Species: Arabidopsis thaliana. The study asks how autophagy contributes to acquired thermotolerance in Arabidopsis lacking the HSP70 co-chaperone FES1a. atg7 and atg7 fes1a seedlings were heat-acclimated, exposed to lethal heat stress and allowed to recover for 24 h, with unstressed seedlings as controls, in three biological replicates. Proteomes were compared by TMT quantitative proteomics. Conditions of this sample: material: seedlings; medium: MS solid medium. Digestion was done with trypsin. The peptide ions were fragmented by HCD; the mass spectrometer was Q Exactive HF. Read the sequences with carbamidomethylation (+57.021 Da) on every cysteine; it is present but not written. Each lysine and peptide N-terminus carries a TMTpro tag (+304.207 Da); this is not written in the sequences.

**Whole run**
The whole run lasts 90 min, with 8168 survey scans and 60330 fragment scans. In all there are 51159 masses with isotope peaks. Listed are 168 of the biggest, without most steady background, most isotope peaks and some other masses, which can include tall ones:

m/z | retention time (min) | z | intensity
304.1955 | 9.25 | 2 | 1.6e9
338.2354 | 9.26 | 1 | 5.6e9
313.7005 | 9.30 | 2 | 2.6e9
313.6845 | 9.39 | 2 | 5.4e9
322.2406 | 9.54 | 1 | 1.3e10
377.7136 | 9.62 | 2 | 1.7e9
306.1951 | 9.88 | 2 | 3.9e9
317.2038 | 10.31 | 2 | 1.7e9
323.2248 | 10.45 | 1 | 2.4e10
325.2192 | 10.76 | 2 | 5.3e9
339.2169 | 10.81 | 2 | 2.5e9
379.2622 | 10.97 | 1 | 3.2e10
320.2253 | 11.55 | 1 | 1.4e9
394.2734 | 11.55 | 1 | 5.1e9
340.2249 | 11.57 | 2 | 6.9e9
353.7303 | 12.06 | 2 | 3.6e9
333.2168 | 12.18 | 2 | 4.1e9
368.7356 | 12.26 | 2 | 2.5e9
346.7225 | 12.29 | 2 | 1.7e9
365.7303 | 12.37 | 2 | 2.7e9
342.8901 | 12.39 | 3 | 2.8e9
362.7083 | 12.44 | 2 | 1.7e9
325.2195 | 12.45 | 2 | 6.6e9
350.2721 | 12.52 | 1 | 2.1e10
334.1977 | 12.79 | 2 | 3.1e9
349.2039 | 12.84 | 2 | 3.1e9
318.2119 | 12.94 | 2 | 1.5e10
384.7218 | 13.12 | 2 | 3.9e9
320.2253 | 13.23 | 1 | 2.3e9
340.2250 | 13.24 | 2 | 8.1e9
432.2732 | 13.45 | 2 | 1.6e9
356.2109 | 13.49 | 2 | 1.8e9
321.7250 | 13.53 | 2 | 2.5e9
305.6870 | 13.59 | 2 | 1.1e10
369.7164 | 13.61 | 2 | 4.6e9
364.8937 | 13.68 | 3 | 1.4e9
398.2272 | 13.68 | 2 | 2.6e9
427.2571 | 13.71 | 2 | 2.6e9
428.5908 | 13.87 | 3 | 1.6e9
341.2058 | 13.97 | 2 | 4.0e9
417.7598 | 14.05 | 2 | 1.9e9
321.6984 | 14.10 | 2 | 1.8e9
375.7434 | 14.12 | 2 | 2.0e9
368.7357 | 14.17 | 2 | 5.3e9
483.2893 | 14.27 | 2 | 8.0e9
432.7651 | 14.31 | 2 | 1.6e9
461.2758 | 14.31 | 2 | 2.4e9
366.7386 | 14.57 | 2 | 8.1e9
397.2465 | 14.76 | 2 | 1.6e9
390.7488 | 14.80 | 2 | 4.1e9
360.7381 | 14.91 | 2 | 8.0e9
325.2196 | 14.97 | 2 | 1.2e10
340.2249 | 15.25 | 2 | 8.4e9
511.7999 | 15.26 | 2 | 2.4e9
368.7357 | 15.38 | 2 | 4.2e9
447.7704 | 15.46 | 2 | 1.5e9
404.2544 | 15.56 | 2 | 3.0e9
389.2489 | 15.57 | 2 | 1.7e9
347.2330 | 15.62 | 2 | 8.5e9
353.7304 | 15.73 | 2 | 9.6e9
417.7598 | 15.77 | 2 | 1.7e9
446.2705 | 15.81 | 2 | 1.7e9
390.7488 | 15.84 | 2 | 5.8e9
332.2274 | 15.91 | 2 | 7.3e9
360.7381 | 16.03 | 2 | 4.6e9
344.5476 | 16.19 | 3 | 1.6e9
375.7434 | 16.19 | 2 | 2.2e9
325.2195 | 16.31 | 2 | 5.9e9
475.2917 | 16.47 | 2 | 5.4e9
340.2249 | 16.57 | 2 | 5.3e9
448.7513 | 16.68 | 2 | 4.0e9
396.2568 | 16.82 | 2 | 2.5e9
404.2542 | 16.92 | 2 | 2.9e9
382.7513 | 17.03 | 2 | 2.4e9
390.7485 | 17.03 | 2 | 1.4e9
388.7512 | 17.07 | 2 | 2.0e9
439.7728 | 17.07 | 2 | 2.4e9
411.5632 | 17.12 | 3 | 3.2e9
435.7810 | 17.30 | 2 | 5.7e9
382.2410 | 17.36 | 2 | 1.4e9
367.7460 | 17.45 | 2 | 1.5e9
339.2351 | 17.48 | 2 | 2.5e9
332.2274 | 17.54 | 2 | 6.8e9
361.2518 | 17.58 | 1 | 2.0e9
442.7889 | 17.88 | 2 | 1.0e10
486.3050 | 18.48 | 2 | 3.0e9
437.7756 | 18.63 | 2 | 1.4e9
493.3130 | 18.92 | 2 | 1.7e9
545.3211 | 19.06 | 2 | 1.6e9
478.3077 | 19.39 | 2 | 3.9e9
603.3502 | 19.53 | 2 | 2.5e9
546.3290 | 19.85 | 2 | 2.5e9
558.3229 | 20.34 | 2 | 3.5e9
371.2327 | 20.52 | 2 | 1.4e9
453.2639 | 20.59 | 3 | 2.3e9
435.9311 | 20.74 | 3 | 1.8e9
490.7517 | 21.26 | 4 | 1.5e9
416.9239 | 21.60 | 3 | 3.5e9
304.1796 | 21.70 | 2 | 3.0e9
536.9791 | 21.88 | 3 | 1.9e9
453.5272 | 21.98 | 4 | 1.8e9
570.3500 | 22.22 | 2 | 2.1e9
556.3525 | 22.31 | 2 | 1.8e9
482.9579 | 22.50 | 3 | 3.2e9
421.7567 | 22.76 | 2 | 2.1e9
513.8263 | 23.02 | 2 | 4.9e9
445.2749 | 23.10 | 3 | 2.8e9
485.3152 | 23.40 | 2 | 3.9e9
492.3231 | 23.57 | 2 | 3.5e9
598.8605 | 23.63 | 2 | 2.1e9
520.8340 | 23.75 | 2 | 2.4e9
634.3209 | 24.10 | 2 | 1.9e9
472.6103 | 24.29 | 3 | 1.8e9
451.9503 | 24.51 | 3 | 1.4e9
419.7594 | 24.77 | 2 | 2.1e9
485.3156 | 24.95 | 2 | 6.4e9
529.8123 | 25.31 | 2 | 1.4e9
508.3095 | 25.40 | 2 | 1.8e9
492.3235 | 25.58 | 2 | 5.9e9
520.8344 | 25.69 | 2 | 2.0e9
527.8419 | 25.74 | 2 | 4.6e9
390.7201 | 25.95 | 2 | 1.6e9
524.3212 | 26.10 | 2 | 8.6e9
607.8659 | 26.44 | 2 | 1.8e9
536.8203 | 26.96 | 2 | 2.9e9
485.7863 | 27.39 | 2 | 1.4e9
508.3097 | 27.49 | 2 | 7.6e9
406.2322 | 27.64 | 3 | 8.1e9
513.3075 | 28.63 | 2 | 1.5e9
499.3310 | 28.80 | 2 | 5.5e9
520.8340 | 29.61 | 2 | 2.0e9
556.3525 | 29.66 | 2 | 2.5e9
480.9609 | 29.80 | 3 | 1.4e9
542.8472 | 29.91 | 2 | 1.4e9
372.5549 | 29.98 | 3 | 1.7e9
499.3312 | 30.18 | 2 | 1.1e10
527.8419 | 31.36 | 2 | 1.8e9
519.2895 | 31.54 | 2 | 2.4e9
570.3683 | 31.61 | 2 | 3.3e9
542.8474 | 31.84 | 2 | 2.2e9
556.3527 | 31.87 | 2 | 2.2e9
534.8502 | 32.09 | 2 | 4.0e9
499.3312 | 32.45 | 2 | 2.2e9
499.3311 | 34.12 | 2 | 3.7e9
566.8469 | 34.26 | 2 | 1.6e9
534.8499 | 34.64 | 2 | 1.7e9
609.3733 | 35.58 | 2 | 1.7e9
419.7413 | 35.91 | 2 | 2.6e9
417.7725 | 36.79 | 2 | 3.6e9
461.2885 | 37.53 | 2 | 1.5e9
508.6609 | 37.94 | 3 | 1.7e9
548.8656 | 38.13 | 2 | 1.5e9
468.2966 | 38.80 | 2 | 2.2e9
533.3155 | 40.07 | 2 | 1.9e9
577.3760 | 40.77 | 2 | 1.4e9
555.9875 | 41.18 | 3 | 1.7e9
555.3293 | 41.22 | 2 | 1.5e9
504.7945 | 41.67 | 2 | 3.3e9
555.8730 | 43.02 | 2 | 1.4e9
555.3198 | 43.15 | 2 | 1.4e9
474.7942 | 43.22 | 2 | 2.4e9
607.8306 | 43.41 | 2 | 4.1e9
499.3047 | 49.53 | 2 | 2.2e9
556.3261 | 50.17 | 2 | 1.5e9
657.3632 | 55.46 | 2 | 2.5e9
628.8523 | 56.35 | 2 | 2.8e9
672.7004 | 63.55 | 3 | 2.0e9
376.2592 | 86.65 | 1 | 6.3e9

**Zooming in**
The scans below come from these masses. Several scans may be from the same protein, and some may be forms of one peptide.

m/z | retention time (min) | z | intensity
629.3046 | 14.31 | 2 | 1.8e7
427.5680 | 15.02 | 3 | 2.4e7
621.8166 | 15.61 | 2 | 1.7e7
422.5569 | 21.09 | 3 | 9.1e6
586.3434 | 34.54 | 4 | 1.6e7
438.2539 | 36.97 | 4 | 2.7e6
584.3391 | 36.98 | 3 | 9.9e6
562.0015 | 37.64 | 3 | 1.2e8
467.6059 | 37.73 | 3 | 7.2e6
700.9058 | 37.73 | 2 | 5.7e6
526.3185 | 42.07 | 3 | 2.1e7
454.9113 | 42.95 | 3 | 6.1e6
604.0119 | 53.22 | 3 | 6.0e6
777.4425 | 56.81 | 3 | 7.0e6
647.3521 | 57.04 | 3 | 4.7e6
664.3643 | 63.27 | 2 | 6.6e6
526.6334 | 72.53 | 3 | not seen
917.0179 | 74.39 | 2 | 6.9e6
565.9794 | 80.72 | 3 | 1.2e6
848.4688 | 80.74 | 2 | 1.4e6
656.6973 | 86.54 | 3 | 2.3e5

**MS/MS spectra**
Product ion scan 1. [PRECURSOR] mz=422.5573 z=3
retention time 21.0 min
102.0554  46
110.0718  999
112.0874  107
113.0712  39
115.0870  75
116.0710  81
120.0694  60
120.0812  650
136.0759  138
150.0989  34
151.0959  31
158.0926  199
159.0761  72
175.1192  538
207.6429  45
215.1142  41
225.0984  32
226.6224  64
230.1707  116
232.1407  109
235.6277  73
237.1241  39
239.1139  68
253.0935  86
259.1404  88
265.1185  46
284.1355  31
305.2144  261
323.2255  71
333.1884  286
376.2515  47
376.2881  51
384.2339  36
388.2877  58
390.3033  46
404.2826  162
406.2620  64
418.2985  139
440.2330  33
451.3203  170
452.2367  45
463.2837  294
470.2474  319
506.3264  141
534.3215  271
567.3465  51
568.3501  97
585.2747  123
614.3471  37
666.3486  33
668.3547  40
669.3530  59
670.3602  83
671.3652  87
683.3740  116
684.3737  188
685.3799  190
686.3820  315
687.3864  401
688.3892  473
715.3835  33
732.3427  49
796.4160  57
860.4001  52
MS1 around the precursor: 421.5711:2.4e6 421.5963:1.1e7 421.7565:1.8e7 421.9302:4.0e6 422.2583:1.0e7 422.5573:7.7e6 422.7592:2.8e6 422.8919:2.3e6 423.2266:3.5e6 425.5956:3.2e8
Identified fragments:
ion	m/z
immonium H	110.0718
immonium R-NH3	112.0874
immonium F	120.0812
y1-NH3	158.0926
int. TG	159.0761
y1	175.1192
y2-NH3	215.1142
int. DH-CO	225.0984
y4-H2O++	226.6224
y2	232.1407
y4++	235.6277
int. HT	239.1139
int. DH	253.0935
y5-H2O++	284.1355
tag ion	305.2144
y3	333.1884
b1	406.2620
y4-H2O	452.2367
b2	463.2837
y4	470.2474
a3	506.3264
b3	534.3215
y5	585.2747
y6	732.3427
b5	796.4160
y8	860.4001
Putative peptide: TGAFDHTGR
Confidence: 0.99

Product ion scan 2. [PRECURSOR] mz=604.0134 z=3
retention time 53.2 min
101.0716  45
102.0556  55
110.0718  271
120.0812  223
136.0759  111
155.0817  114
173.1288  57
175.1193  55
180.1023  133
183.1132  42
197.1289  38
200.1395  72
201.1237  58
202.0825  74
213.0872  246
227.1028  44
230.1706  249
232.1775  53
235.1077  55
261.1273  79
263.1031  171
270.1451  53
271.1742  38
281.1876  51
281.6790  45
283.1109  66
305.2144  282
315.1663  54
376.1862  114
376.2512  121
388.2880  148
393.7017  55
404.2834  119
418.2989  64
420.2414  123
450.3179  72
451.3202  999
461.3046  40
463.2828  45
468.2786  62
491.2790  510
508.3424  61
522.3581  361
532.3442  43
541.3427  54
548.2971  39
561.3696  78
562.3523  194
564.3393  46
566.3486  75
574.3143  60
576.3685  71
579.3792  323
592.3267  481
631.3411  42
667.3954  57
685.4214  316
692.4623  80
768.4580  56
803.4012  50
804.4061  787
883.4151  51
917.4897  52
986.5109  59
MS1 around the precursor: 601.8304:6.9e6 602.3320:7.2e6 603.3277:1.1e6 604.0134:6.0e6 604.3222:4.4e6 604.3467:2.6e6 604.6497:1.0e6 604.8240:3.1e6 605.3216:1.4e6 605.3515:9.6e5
Identified fragments:
ion	m/z
immonium Q	101.0716
int. IS-CO	173.1288
int. IS-H2O	183.1132
int. IS	201.1237
int. SN	202.0825
int. PD	213.0872
y2-NH3++	281.6790
tag ion	305.2144
int. ISN	315.1663
b1	376.2512
y1	451.3202
a2	463.2828
b2	491.2790
y2-H2O	561.3696
y2-NH3	562.3523
b3-H2O	574.3143
y2	579.3792
b3	592.3267
y3	692.4623
b5	804.4061
b6	917.4897
b7-H2O	986.5109
Putative peptide: ADTPDISNLQK
Confidence: 0.99

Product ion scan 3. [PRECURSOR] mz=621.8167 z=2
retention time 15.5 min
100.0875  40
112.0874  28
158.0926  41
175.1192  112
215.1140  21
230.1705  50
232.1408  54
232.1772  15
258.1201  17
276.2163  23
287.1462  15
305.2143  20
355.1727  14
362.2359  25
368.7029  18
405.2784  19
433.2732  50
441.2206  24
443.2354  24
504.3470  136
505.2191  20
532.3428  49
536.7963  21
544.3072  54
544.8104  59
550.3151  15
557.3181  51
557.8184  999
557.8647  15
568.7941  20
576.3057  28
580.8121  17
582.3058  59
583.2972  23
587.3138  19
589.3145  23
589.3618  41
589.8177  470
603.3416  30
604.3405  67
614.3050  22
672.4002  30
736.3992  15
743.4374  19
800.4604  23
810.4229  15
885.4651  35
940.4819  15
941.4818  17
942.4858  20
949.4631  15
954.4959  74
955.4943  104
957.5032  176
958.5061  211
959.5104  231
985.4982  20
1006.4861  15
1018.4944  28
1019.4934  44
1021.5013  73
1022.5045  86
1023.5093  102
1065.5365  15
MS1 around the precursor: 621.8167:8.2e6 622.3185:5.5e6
Identified fragments:
ion	m/z
immonium R-NH3	112.0874
y1-NH3	158.0926
y1	175.1192
y2-NH3	215.1140
y2	232.1408
tag ion	305.2143
b1	362.2359
a2	405.2784
b2	433.2732
y5-CH4SO	443.2354
a3	504.3470
b3	532.3428
b4	589.3618
p-CH4SO++	589.8177
b5-CH4SO	672.4002
b5	736.3992
b6-CH4SO	743.4374
b7-CH4SO	800.4604
Putative peptide: GAVGM(+15.99)AGM(+15.99)GR
Confidence: 0.90

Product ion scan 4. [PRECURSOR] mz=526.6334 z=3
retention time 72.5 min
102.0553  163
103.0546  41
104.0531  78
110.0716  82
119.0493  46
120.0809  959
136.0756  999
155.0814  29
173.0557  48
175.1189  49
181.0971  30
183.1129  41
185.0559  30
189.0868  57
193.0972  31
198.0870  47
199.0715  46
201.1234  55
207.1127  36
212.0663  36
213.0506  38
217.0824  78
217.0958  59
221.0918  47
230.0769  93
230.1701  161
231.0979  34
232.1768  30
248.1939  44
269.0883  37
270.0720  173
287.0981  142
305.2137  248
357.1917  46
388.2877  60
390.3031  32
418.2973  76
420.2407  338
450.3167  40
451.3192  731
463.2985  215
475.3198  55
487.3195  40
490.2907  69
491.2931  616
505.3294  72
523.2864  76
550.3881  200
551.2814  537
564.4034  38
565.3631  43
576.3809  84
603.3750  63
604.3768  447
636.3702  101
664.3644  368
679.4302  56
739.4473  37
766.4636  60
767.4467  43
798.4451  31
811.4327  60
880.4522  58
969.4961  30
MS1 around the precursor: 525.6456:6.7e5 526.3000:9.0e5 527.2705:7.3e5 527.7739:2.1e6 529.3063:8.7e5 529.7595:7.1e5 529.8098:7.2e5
Identified fragments:
ion	m/z
immonium E	102.0553
immonium M	104.0531
immonium F	120.0809
int. SE-CO	189.0868
int. SE-H2O	199.0715
int. SE	217.0824
tag ion	305.2137
b1	420.2407
y1	451.3192
a2	523.2864
y2	550.3881
b2	551.2814
a3	636.3702
b3	664.3644
y3	679.4302
y4	766.4636
b4	811.4327
b5-H2O	880.4522
Putative peptide: DMIFSEVK isolated at M+1
Confidence: 0.99

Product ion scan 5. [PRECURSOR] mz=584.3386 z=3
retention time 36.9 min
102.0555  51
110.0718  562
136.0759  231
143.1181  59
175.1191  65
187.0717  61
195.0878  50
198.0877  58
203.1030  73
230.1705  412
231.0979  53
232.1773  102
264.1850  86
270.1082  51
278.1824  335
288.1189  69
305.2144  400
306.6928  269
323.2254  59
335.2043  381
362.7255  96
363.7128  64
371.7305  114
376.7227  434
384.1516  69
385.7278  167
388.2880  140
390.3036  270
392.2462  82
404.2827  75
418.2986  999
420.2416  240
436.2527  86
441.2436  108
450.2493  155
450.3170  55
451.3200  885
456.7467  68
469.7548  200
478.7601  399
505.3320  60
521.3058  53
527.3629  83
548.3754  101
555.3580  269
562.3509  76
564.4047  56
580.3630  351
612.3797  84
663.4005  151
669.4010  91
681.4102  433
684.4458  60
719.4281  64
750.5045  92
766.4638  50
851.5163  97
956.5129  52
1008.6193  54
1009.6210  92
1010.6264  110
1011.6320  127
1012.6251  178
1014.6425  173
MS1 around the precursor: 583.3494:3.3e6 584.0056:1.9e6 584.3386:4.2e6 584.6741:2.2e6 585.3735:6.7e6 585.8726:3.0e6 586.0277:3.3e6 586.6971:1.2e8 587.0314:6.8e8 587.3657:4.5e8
Identified fragments:
ion	m/z
immonium E	102.0555
immonium H	110.0718
int. EG	187.0717
int. HG	195.0878
int. TE-CO	203.1030
int. TE	231.0979
int. GTE-H2O	270.1082
b2++	278.1824
int. GTE	288.1189
tag ion	305.2144
b3++	306.6928
b4++	335.2043
b5-H2O++	376.7227
b5++	385.7278
a1	390.3036
b1	418.2986
b6-H2O++	441.2436
b6++	450.2493
y1	451.3200
b7-H2O++	469.7548
b7++	478.7601
a2	527.3629
b2	555.3580
y2-H2O	562.3509
y2	580.3630
b3	612.3797
y3-H2O	663.4005
b4	669.4010
y3	681.4102
y5	851.5163
b7	956.5129
Putative peptide: IHGGTEGLTEK isolated at M+1
Confidence: 0.99

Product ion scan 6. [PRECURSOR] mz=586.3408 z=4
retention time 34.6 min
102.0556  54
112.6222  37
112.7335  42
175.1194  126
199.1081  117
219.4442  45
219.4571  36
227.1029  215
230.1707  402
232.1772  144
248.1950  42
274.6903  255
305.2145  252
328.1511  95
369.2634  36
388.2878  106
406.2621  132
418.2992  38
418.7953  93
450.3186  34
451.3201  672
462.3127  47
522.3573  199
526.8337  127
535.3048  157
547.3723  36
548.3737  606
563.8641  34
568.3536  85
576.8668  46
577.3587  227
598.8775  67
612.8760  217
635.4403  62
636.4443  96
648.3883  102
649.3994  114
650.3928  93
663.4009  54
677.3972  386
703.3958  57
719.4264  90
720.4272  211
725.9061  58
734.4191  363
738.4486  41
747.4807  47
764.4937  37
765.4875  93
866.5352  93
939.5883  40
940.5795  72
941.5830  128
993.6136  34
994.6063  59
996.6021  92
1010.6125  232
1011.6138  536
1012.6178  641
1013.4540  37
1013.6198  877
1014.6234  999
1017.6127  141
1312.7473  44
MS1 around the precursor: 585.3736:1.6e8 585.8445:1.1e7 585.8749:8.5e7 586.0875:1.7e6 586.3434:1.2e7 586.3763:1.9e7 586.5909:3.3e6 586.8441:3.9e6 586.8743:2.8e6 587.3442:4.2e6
Identified fragments:
ion	m/z
immonium E	102.0556
y2++	274.6903
tag ion	305.2145
int. PET	328.1511
b1++	369.2634
b2++	418.7953
y1	451.3201
b3++	462.3127
b4++	526.8337
y2	548.3737
b5-H2O++	568.3536
b5++	577.3587
b6++	612.8760
b7++	677.3972
b8-NH3++	725.9061
b8++	734.4191
Putative peptide: KVSETAENPETPK
Confidence: 0.99

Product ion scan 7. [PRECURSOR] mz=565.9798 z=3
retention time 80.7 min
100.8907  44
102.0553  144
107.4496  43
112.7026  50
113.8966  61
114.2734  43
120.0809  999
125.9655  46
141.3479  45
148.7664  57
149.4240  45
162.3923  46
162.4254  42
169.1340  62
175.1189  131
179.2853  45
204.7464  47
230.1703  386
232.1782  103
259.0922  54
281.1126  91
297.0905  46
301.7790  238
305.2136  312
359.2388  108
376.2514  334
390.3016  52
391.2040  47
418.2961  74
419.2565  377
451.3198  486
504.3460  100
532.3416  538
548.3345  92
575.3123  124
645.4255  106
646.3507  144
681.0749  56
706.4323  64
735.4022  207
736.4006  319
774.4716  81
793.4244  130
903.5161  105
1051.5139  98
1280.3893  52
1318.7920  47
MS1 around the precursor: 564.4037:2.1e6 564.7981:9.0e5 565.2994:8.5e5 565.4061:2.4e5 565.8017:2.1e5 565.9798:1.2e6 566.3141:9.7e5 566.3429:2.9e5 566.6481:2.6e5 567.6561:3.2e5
Identified fragments:
ion	m/z
immonium E	102.0553
immonium F	120.0809
y1	175.1189
int. EE	259.0922
tag ion	305.2136
y3	359.2388
b1	419.2565
a2	504.3460
b2	532.3416
y5	575.3123
b3	645.4255
y6	646.3507
b4	774.4716
y7	793.4244
b5	903.5161
y9	1051.5139
Putative peptide: NIIEEFASEALR
Confidence: 0.99

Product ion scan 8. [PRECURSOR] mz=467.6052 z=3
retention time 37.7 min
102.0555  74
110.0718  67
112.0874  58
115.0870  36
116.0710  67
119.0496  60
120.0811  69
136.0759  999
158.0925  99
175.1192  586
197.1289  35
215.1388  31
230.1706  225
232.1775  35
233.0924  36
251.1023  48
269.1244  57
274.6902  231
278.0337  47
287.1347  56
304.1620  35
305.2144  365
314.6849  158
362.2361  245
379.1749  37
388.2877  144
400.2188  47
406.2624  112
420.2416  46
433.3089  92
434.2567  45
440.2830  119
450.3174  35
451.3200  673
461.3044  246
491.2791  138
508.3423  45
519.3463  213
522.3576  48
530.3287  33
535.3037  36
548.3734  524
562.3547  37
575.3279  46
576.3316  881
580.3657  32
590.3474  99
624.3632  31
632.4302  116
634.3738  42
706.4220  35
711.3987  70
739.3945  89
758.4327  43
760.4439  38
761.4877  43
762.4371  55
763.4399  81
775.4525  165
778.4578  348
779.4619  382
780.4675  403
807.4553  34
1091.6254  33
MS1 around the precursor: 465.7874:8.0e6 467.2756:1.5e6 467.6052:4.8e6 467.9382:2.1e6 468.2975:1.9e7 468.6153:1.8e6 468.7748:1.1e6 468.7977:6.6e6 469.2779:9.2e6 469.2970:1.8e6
Identified fragments:
ion	m/z
immonium Y	136.0759
y2++	274.6902
tag ion	305.2144
b1	362.2361
a2	433.3089
y1	451.3200
b2	461.3044
y2	548.3734
b3	576.3316
a4	711.3987
b4	739.3945
Putative peptide: GVDYNPK
Confidence: 0.98

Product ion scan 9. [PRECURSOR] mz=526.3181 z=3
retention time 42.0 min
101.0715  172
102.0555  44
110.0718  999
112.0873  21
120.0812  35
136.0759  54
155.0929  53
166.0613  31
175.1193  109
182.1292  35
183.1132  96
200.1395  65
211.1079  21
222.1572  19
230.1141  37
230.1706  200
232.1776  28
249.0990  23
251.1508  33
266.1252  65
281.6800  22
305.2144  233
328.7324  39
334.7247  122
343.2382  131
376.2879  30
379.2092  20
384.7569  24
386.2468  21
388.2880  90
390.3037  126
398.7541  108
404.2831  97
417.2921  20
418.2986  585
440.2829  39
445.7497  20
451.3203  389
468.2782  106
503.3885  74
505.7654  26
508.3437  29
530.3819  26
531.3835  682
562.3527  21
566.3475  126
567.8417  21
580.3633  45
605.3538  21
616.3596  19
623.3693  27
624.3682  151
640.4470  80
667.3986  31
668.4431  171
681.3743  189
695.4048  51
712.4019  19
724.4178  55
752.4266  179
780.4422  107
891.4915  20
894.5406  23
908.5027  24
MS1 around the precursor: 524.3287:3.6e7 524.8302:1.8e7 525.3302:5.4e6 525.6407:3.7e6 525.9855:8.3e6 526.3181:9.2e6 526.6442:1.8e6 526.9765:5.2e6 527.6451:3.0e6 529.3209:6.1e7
Identified fragments:
ion	m/z
immonium Q	101.0715
immonium H	110.0718
int. IH	251.1508
int. HQ	266.1252
tag ion	305.2144
b3++	334.7247
int. IHQ	379.2092
a1	390.3037
b4++	398.7541
b1	418.2986
y5-H2O++	445.7497
y1	451.3203
a2	503.3885
b2	531.3835
y2	566.3475
a3	640.4470
b3	668.4431
y3	681.3743
y4	780.4422
y5	908.5027
Putative peptide: LIHQVDDK isolated at M+1
Confidence: 0.99

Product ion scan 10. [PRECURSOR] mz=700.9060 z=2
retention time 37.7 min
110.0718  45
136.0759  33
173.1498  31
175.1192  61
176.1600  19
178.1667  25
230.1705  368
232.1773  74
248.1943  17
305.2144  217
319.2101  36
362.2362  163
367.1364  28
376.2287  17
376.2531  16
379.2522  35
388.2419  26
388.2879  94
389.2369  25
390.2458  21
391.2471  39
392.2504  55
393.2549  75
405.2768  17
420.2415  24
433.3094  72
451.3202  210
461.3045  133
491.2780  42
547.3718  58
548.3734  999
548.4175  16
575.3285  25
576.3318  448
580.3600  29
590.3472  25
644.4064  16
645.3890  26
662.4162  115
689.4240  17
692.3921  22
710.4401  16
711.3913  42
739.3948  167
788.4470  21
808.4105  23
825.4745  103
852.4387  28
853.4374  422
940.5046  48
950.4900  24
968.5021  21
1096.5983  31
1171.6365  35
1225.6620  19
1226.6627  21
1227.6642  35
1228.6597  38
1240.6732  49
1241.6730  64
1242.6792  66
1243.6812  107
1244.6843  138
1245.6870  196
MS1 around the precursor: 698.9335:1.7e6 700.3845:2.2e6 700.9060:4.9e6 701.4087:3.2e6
Same neutral mass as scan 8, in a different charge state and at about the same time. Shared peaks include that scan's b1, b2, b3, b4, y1 and y2.
Identified fragments:
ion	m/z
immonium Y	136.0759
tag ion	305.2144
b1	362.2362
a2	433.3094
y1	451.3202
b2	461.3045
y2	548.3734
b3	576.3318
y3-H2O	644.4064
y3-NH3	645.3890
y3	662.4162
p-NH3++	692.3921
b4	739.3948
y4	825.4745
b5	853.4374
y5	940.5046
b6	950.4900
Putative peptide: GVDYNPK
Confidence: 0.99

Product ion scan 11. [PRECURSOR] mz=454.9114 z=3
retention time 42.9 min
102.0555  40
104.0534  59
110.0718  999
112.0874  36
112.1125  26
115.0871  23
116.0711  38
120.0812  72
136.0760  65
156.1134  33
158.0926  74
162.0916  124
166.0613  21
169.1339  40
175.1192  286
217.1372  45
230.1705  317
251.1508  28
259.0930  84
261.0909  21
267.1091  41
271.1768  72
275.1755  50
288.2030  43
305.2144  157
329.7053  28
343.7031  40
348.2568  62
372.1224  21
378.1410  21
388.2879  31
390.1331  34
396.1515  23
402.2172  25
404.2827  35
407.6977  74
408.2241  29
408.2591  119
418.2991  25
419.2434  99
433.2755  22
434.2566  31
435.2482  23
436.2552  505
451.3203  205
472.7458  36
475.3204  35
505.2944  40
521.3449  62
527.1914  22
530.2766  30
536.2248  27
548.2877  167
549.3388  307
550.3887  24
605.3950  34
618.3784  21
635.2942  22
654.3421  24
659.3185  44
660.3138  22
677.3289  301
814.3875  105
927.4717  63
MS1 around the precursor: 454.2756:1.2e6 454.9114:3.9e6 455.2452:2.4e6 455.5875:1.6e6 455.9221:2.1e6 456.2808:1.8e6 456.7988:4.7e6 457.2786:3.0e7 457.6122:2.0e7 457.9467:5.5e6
Identified fragments:
ion	m/z
immonium E	102.0555
immonium M	104.0534
immonium H	110.0718
immonium R-NH3	112.0874
y1-NH3	158.0926
y1	175.1192
int. LH	251.1508
int. EE	259.0930
int. EM	261.0909
int. HE	267.1091
y2-NH3	271.1768
y2	288.2030
tag ion	305.2144
b3++	343.7031
int. EEM-H2O	372.1224
int. HEE-H2O	378.1410
int. EEM	390.1331
int. HEE	396.1515
y3-NH3	402.2172
y6++	407.6977
b4++	408.2241
a1	408.2591
y3	419.2434
b1	436.2552
b5++	472.7458
a2	521.3449
int. HEEM	527.1914
y4-H2O	530.2766
y4	548.2877
b2	549.3388
y5-H2O	659.3185
y5	677.3289
y6	814.3875
y7	927.4717
Putative peptide: MLHEEMIR
Confidence: 0.99

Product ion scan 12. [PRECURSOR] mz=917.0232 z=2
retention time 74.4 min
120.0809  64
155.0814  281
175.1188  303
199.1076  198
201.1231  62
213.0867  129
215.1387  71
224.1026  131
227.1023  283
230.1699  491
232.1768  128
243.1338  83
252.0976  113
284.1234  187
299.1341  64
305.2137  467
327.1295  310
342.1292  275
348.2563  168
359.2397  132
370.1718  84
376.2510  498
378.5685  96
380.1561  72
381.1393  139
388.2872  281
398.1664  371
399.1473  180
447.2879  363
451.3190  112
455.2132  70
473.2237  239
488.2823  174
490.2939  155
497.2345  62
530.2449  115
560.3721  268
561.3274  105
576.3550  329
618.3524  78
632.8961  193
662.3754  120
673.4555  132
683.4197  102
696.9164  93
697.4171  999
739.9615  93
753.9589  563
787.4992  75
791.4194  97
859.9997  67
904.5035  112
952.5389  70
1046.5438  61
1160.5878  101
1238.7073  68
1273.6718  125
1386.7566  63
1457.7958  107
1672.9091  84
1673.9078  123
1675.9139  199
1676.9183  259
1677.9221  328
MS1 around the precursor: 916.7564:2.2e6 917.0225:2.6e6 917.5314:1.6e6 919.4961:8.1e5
Identified fragments:
ion	m/z
y1	175.1188
tag ion	305.2137
a1	348.2563
y3	359.2397
b1	376.2510
b2	447.2879
int. TIEE	473.2237
y4	488.2823
b3	560.3721
b4	673.4555
b5	787.4992
y9	1046.5438
y10	1160.5878
y11	1273.6718
y12	1386.7566
y13	1457.7958
Putative peptide: AAIINSQTIEEIAR
Confidence: 0.99

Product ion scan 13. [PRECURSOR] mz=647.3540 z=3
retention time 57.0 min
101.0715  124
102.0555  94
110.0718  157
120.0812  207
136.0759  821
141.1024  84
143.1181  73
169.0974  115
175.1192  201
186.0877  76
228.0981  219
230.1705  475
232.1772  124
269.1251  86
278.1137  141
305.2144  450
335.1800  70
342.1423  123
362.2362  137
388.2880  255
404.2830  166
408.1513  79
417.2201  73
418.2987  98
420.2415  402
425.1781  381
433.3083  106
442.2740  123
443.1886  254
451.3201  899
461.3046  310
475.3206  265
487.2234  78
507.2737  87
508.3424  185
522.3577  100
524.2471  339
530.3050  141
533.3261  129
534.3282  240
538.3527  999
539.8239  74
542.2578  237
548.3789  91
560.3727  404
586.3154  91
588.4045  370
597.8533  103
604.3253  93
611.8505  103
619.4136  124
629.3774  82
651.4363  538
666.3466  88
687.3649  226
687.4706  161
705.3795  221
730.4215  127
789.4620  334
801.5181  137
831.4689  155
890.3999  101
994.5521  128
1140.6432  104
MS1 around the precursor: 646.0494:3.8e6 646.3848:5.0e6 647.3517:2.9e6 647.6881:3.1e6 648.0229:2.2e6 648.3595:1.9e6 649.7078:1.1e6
Identified fragments:
ion	m/z
immonium Q	101.0715
immonium Y	136.0759
y1	175.1192
tag ion	305.2144
y3	417.2201
b1	420.2415
y4	530.3050
b3-H2O	586.3154
b3	604.3253
y5	629.3774
b4-H2O	687.3649
b4	705.3795
y6	730.4215
y7	831.4689
Putative peptide: DPSTLQYTTVINQR
Confidence: 0.99

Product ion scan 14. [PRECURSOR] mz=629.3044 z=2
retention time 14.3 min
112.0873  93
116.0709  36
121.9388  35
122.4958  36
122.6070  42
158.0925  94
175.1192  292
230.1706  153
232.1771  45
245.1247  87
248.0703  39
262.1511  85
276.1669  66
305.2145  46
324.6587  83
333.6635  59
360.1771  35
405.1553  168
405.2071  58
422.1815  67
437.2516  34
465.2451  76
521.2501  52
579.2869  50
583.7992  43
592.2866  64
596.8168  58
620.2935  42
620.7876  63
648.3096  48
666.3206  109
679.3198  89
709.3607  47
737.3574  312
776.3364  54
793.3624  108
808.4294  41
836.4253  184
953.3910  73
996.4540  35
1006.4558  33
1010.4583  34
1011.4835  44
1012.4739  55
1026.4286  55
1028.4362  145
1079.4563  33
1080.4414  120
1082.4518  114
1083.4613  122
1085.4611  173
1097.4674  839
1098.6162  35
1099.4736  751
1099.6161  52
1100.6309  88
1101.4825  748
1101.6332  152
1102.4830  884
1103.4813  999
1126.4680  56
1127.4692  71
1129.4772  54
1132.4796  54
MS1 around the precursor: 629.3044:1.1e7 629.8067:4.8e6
Identified fragments:
ion	m/z
immonium R-NH3	112.0873
y1-NH3	158.0925
y1	175.1192
y2-NH3	245.1247
y2	262.1511
tag ion	305.2145
y3-NH3	405.1553
y3	422.1815
a1	437.2516
b1	465.2451
y4	521.2501
b2	579.2869
y5	592.2866
p-H2O++	620.2935
p-NH3++	620.7876
b3-H2O	648.3096
b3	666.3206
y6	679.3198
a4	709.3607
b4	737.3574
y7-NH3	776.3364
y7	793.3624
a5	808.4294
b5	836.4253
b6	996.4540
Putative peptide: CNSAVCSR
Confidence: 0.99

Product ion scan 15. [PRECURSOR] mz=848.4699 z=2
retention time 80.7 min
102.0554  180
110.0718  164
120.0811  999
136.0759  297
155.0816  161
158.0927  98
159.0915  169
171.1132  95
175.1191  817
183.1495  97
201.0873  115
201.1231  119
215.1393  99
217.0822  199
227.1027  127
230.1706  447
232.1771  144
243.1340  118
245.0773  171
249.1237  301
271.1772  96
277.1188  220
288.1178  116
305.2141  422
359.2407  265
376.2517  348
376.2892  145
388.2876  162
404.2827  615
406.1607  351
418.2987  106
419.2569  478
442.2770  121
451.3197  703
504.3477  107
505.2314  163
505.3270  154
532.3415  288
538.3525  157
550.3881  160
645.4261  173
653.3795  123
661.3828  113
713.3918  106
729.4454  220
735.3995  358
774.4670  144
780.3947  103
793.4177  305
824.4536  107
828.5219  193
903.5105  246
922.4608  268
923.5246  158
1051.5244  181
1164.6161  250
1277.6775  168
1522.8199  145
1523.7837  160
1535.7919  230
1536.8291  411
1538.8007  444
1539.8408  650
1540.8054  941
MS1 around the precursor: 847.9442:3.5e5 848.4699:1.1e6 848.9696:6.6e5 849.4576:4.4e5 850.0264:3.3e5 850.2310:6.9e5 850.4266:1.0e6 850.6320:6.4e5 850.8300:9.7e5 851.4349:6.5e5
The same neutral mass as scan 7, at another charge and at about the same time. Recurring here: scan 7's b1, b2, b3, b4, b5, y1, y3 and y7.
Identified fragments:
ion	m/z
immonium E	102.0554
immonium F	120.0811
y1-NH3	158.0927
y1	175.1191
y2-NH3	271.1772
int. ASE	288.1178
tag ion	305.2141
y3	359.2407
int. EEF	406.1607
b1	419.2569
a2	504.3477
b2	532.3415
b3	645.4261
b4	774.4670
y7	793.4177
b5	903.5105
y8	922.4608
y11	1277.6775
Putative peptide: NIIEEFASEALR
Confidence: 0.99

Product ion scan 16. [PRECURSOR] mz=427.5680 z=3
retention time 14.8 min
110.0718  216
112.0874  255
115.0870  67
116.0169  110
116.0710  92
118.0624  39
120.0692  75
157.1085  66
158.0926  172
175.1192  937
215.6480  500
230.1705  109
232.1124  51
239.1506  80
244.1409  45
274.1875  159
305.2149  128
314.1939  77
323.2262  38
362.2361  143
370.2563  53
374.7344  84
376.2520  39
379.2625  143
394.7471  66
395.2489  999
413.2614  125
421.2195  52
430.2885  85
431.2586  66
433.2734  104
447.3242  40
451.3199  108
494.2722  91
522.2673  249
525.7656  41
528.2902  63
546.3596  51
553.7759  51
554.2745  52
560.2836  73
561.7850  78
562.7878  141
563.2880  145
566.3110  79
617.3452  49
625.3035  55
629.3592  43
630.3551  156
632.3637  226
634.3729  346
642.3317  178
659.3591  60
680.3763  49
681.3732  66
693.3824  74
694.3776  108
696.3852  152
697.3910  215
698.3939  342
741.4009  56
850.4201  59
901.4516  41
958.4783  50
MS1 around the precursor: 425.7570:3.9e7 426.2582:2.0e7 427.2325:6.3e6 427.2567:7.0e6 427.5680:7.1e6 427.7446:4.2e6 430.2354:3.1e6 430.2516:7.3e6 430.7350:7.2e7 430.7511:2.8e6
Identified fragments:
ion	m/z
immonium R-NH3	112.0874
y1-H2O	157.1085
y1-NH3	158.0926
y1	175.1192
y3++	215.6480
tag ion	305.2149
y2-NH3	314.1939
b1	362.2361
y3-NH3	413.2614
y3	430.2885
a2	494.2722
b2	522.2673
y4-NH3	528.2902
y5-NH3	642.3317
y5	659.3591
y6-NH3	741.4009
Putative peptide: GCVNDVRR isolated at M+1
Confidence: 0.98

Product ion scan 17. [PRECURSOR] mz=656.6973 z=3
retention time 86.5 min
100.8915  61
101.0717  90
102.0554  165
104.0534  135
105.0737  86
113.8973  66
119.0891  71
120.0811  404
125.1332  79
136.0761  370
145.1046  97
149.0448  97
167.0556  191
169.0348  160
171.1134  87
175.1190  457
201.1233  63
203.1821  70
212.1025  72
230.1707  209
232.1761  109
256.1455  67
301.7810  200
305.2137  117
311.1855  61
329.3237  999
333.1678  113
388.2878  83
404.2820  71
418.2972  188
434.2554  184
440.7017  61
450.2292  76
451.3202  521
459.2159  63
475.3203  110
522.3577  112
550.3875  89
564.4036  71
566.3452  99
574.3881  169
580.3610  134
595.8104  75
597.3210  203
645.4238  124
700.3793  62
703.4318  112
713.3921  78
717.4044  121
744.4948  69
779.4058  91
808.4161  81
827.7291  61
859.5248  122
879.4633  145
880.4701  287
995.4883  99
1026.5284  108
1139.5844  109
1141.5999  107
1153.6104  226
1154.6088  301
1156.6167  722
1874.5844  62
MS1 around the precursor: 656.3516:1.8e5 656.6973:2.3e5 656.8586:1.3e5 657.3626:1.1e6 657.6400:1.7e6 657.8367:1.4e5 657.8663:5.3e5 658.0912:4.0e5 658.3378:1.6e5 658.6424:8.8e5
Identified fragments:
ion	m/z
immonium E	102.0554
immonium F	120.0811
y1	175.1190
tag ion	305.2137
b1	418.2972
b2	475.3203
b3	574.3881
b4	645.4238
b5	744.4948
y7	779.4058
b6	859.5248
y9	995.4883
Putative peptide: IGVAVDLSEESAFAVR isolated at M+1
Confidence: 0.99

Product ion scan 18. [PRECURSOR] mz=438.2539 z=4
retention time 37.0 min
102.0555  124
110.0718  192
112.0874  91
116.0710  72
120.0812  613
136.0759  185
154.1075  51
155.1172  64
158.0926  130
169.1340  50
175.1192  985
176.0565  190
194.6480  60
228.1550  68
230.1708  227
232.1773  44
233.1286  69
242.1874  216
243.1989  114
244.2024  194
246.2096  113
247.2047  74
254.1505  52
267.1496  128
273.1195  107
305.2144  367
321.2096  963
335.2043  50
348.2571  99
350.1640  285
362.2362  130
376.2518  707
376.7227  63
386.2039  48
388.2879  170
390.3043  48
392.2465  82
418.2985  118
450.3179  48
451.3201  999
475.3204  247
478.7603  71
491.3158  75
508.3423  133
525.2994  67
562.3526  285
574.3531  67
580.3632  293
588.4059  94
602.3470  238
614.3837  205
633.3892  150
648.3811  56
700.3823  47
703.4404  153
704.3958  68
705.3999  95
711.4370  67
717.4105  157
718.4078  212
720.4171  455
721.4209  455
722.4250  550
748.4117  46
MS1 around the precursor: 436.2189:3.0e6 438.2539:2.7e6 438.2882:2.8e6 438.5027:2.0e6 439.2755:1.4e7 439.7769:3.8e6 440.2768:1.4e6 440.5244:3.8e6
Identified fragments:
ion	m/z
immonium E	102.0555
immonium H	110.0718
tag ion	305.2144
b4++	335.2043
b5-H2O++	376.7227
a1	390.3043
b1	418.2985
y1	451.3201
b7++	478.7603
y2-H2O	562.3526
y2	580.3632
Putative peptide: IHGGTEGLTEK
Confidence: 0.98

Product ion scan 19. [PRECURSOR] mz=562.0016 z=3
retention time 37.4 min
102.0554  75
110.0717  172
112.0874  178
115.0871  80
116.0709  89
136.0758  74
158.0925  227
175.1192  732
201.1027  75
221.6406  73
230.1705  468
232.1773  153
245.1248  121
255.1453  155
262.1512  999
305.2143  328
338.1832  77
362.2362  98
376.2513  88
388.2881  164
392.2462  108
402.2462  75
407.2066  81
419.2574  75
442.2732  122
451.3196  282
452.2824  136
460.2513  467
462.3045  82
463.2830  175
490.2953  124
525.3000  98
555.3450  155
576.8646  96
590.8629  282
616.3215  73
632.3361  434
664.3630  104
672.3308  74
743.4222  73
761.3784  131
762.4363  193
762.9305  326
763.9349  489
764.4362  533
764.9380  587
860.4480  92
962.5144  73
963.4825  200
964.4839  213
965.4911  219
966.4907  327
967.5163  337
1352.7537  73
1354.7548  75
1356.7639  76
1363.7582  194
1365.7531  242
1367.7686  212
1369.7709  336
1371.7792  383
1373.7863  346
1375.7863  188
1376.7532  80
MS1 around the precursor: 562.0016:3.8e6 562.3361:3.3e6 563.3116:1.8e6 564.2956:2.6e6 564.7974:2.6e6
Identified fragments:
ion	m/z
immonium E	102.0554
immonium R-NH3	112.0874
y1-NH3	158.0925
y1	175.1192
y2-NH3	245.1248
y2	262.1512
tag ion	305.2143
b1	392.2462
b5++	555.3450
b6++	590.8629
y6	632.3361
y7	761.3784
y8	860.4480
Putative peptide: SKVEGAIESR
Confidence: 0.99

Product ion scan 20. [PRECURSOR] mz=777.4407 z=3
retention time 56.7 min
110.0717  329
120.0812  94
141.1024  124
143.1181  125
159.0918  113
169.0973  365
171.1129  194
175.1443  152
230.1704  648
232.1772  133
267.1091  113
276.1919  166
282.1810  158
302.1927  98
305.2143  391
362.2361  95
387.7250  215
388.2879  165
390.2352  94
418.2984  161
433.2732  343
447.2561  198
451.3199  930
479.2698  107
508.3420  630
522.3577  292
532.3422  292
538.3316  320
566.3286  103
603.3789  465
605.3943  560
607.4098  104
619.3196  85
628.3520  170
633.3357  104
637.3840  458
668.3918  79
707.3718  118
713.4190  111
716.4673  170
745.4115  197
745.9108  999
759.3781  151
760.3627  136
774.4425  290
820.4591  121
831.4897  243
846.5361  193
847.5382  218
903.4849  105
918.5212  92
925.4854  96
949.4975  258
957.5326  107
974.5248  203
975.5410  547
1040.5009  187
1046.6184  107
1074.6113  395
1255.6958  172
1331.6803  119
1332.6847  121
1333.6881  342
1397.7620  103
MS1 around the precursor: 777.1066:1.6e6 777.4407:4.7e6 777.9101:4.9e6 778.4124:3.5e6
Identified fragments:
ion	m/z
immonium H	110.0717
int. PA-CO	141.1024
int. VA-CO	143.1181
int. PA	169.0973
int. VA	171.1129
int. EH	267.1091
int. PAI	282.1810
tag ion	305.2143
y4++	387.7250
b1	433.2732
y1	451.3199
y2	508.3420
b2	532.3422
b3	603.3789
int. PAIAEH	619.3196
y9++	628.3520
y3	637.3840
b4	716.4673
y4	774.4425
b5	831.4897
y5	903.4849
b6	918.5212
b7-H2O	957.5326
y6	974.5248
b7	975.5410
a8	1046.6184
b8	1074.6113
y9	1255.6958
Putative peptide: QVALDSGVPAIAEHEGK isolated at M+1
Confidence: 0.99

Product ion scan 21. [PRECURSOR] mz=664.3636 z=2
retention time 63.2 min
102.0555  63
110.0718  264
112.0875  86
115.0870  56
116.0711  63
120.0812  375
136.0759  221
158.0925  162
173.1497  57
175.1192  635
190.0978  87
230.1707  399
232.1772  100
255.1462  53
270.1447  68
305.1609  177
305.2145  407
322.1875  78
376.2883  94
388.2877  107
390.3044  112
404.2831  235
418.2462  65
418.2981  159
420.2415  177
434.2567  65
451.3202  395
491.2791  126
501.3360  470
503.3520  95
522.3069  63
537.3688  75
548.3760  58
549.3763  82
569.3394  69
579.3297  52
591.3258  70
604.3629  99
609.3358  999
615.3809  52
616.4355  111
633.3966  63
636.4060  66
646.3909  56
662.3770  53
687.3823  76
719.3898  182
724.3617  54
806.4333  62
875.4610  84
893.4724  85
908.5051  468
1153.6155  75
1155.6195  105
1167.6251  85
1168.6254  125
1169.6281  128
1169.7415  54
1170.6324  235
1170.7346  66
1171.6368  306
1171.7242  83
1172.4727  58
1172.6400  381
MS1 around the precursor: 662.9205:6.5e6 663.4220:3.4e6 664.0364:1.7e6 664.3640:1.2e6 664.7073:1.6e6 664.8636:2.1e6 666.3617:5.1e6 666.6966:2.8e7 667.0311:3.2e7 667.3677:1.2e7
Identified fragments:
ion	m/z
immonium R-NH3	112.0875
immonium F	120.0812
y1-NH3	158.0925
y1	175.1192
y2-NH3	305.1609
tag ion	305.2145
y2	322.1875
y3-NH3	418.2462
b1	420.2415
b2	491.2791
y4	522.3069
y5-H2O	591.3258
b3	604.3629
y5	609.3358
b4	719.3898
y6	724.3617
b8	1153.6155
Putative peptide: DAIDSSLFR
Confidence: 0.99

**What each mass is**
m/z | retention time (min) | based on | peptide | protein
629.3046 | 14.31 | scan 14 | CNSAVCSR | hypothetical protein (A0A7G2DQB0)
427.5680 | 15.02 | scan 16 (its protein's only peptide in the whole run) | GCVNDVRR isolated at M+1 | AMC4 (or a close relative) (rests on one peptide)
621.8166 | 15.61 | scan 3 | GAVGM(+15.99)AGM(+15.99)GR | hypothetical protein (A0A7G2DQB0)
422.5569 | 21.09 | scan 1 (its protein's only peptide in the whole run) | TGAFDHTGR | NLE1 (rests on one peptide)
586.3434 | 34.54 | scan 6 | KVSETAENPETPK | U2A'
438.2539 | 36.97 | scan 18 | IHGGTEGLTEK | ACA1
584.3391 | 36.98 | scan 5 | IHGGTEGLTEK isolated at M+1 | ACA1
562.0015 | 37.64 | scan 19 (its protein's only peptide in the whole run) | SKVEGAIESR | AMC4 (rests on one peptide)
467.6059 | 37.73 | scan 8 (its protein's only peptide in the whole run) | GVDYNPK | F5M15.14 (Q9LMW1) (rests on one peptide)
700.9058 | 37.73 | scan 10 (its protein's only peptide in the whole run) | GVDYNPK | F5M15.14 (Q9LMW1) (rests on one peptide)
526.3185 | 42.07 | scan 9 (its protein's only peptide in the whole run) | LIHQVDDK isolated at M+1 | rpoB (rests on one peptide)
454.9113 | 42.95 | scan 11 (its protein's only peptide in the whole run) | MLHEEMIR | Y3IP1 (rests on one peptide)
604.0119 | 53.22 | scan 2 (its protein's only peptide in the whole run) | ADTPDISNLQK | At3g13230 (Q9LTU6) (rests on one peptide)
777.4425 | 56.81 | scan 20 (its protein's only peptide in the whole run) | QVALDSGVPAIAEHEGK isolated at M+1 | rpoB (rests on one peptide)
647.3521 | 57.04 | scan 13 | DPSTLQYTTVINQR | hypothetical protein (A0A7G2DQB0)
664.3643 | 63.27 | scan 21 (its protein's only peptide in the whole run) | DAIDSSLFR | NUDT14 (rests on one peptide)
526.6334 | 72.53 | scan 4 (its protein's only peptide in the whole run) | DMIFSEVK isolated at M+1 | Y3IP1 (rests on one peptide)
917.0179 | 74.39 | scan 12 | AAIINSQTIEEIAR | U2A'
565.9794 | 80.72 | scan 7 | NIIEEFASEALR | ACA1
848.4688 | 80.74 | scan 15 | NIIEEFASEALR | ACA1
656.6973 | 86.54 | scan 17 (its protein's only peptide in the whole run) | IGVAVDLSEESAFAVR isolated at M+1 | PHOS34 (rests on one peptide)

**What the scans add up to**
- Scans 3, 13 and 14: 3 peptides of hypothetical protein (AT9943_LOCUS201, A0A7G2DQB0). These scans cover residues 39-52, 87-94 and 173-182 of its 434 residues.
- Scans 4 and 11: 2 peptides of Ycf3-interacting protein 1, chloroplastic (Y3IP1, Q9LU01). These scans cover residues 125-132 and 183-190 of its 280 residues.
- Scans 5, 7, 15 and 18: 2 peptides of Calcium-transporting ATPase 1 (ACA1, Q37145). These scans cover residues 117-127 and 614-625 of its 1020 residues.
- Scans 6 and 12: 2 peptides of U2 small nuclear ribonucleoprotein A' (U2A', P43333). These scans cover residues 181-193 and 207-220 of its 249 residues.
- Scans 9 and 20: 2 peptides of DNA-directed RNA polymerase subunit beta (rpoB, P50546). These scans cover residues 572-588 and 952-959 of its 1072 residues.
- Scans 16 and 19: 2 peptides of Metacaspase-4 (AMC4, O64517). These scans cover residues 21-28 and 181-190 of its 418 residues. 1 of the peptides could also come from a close relative.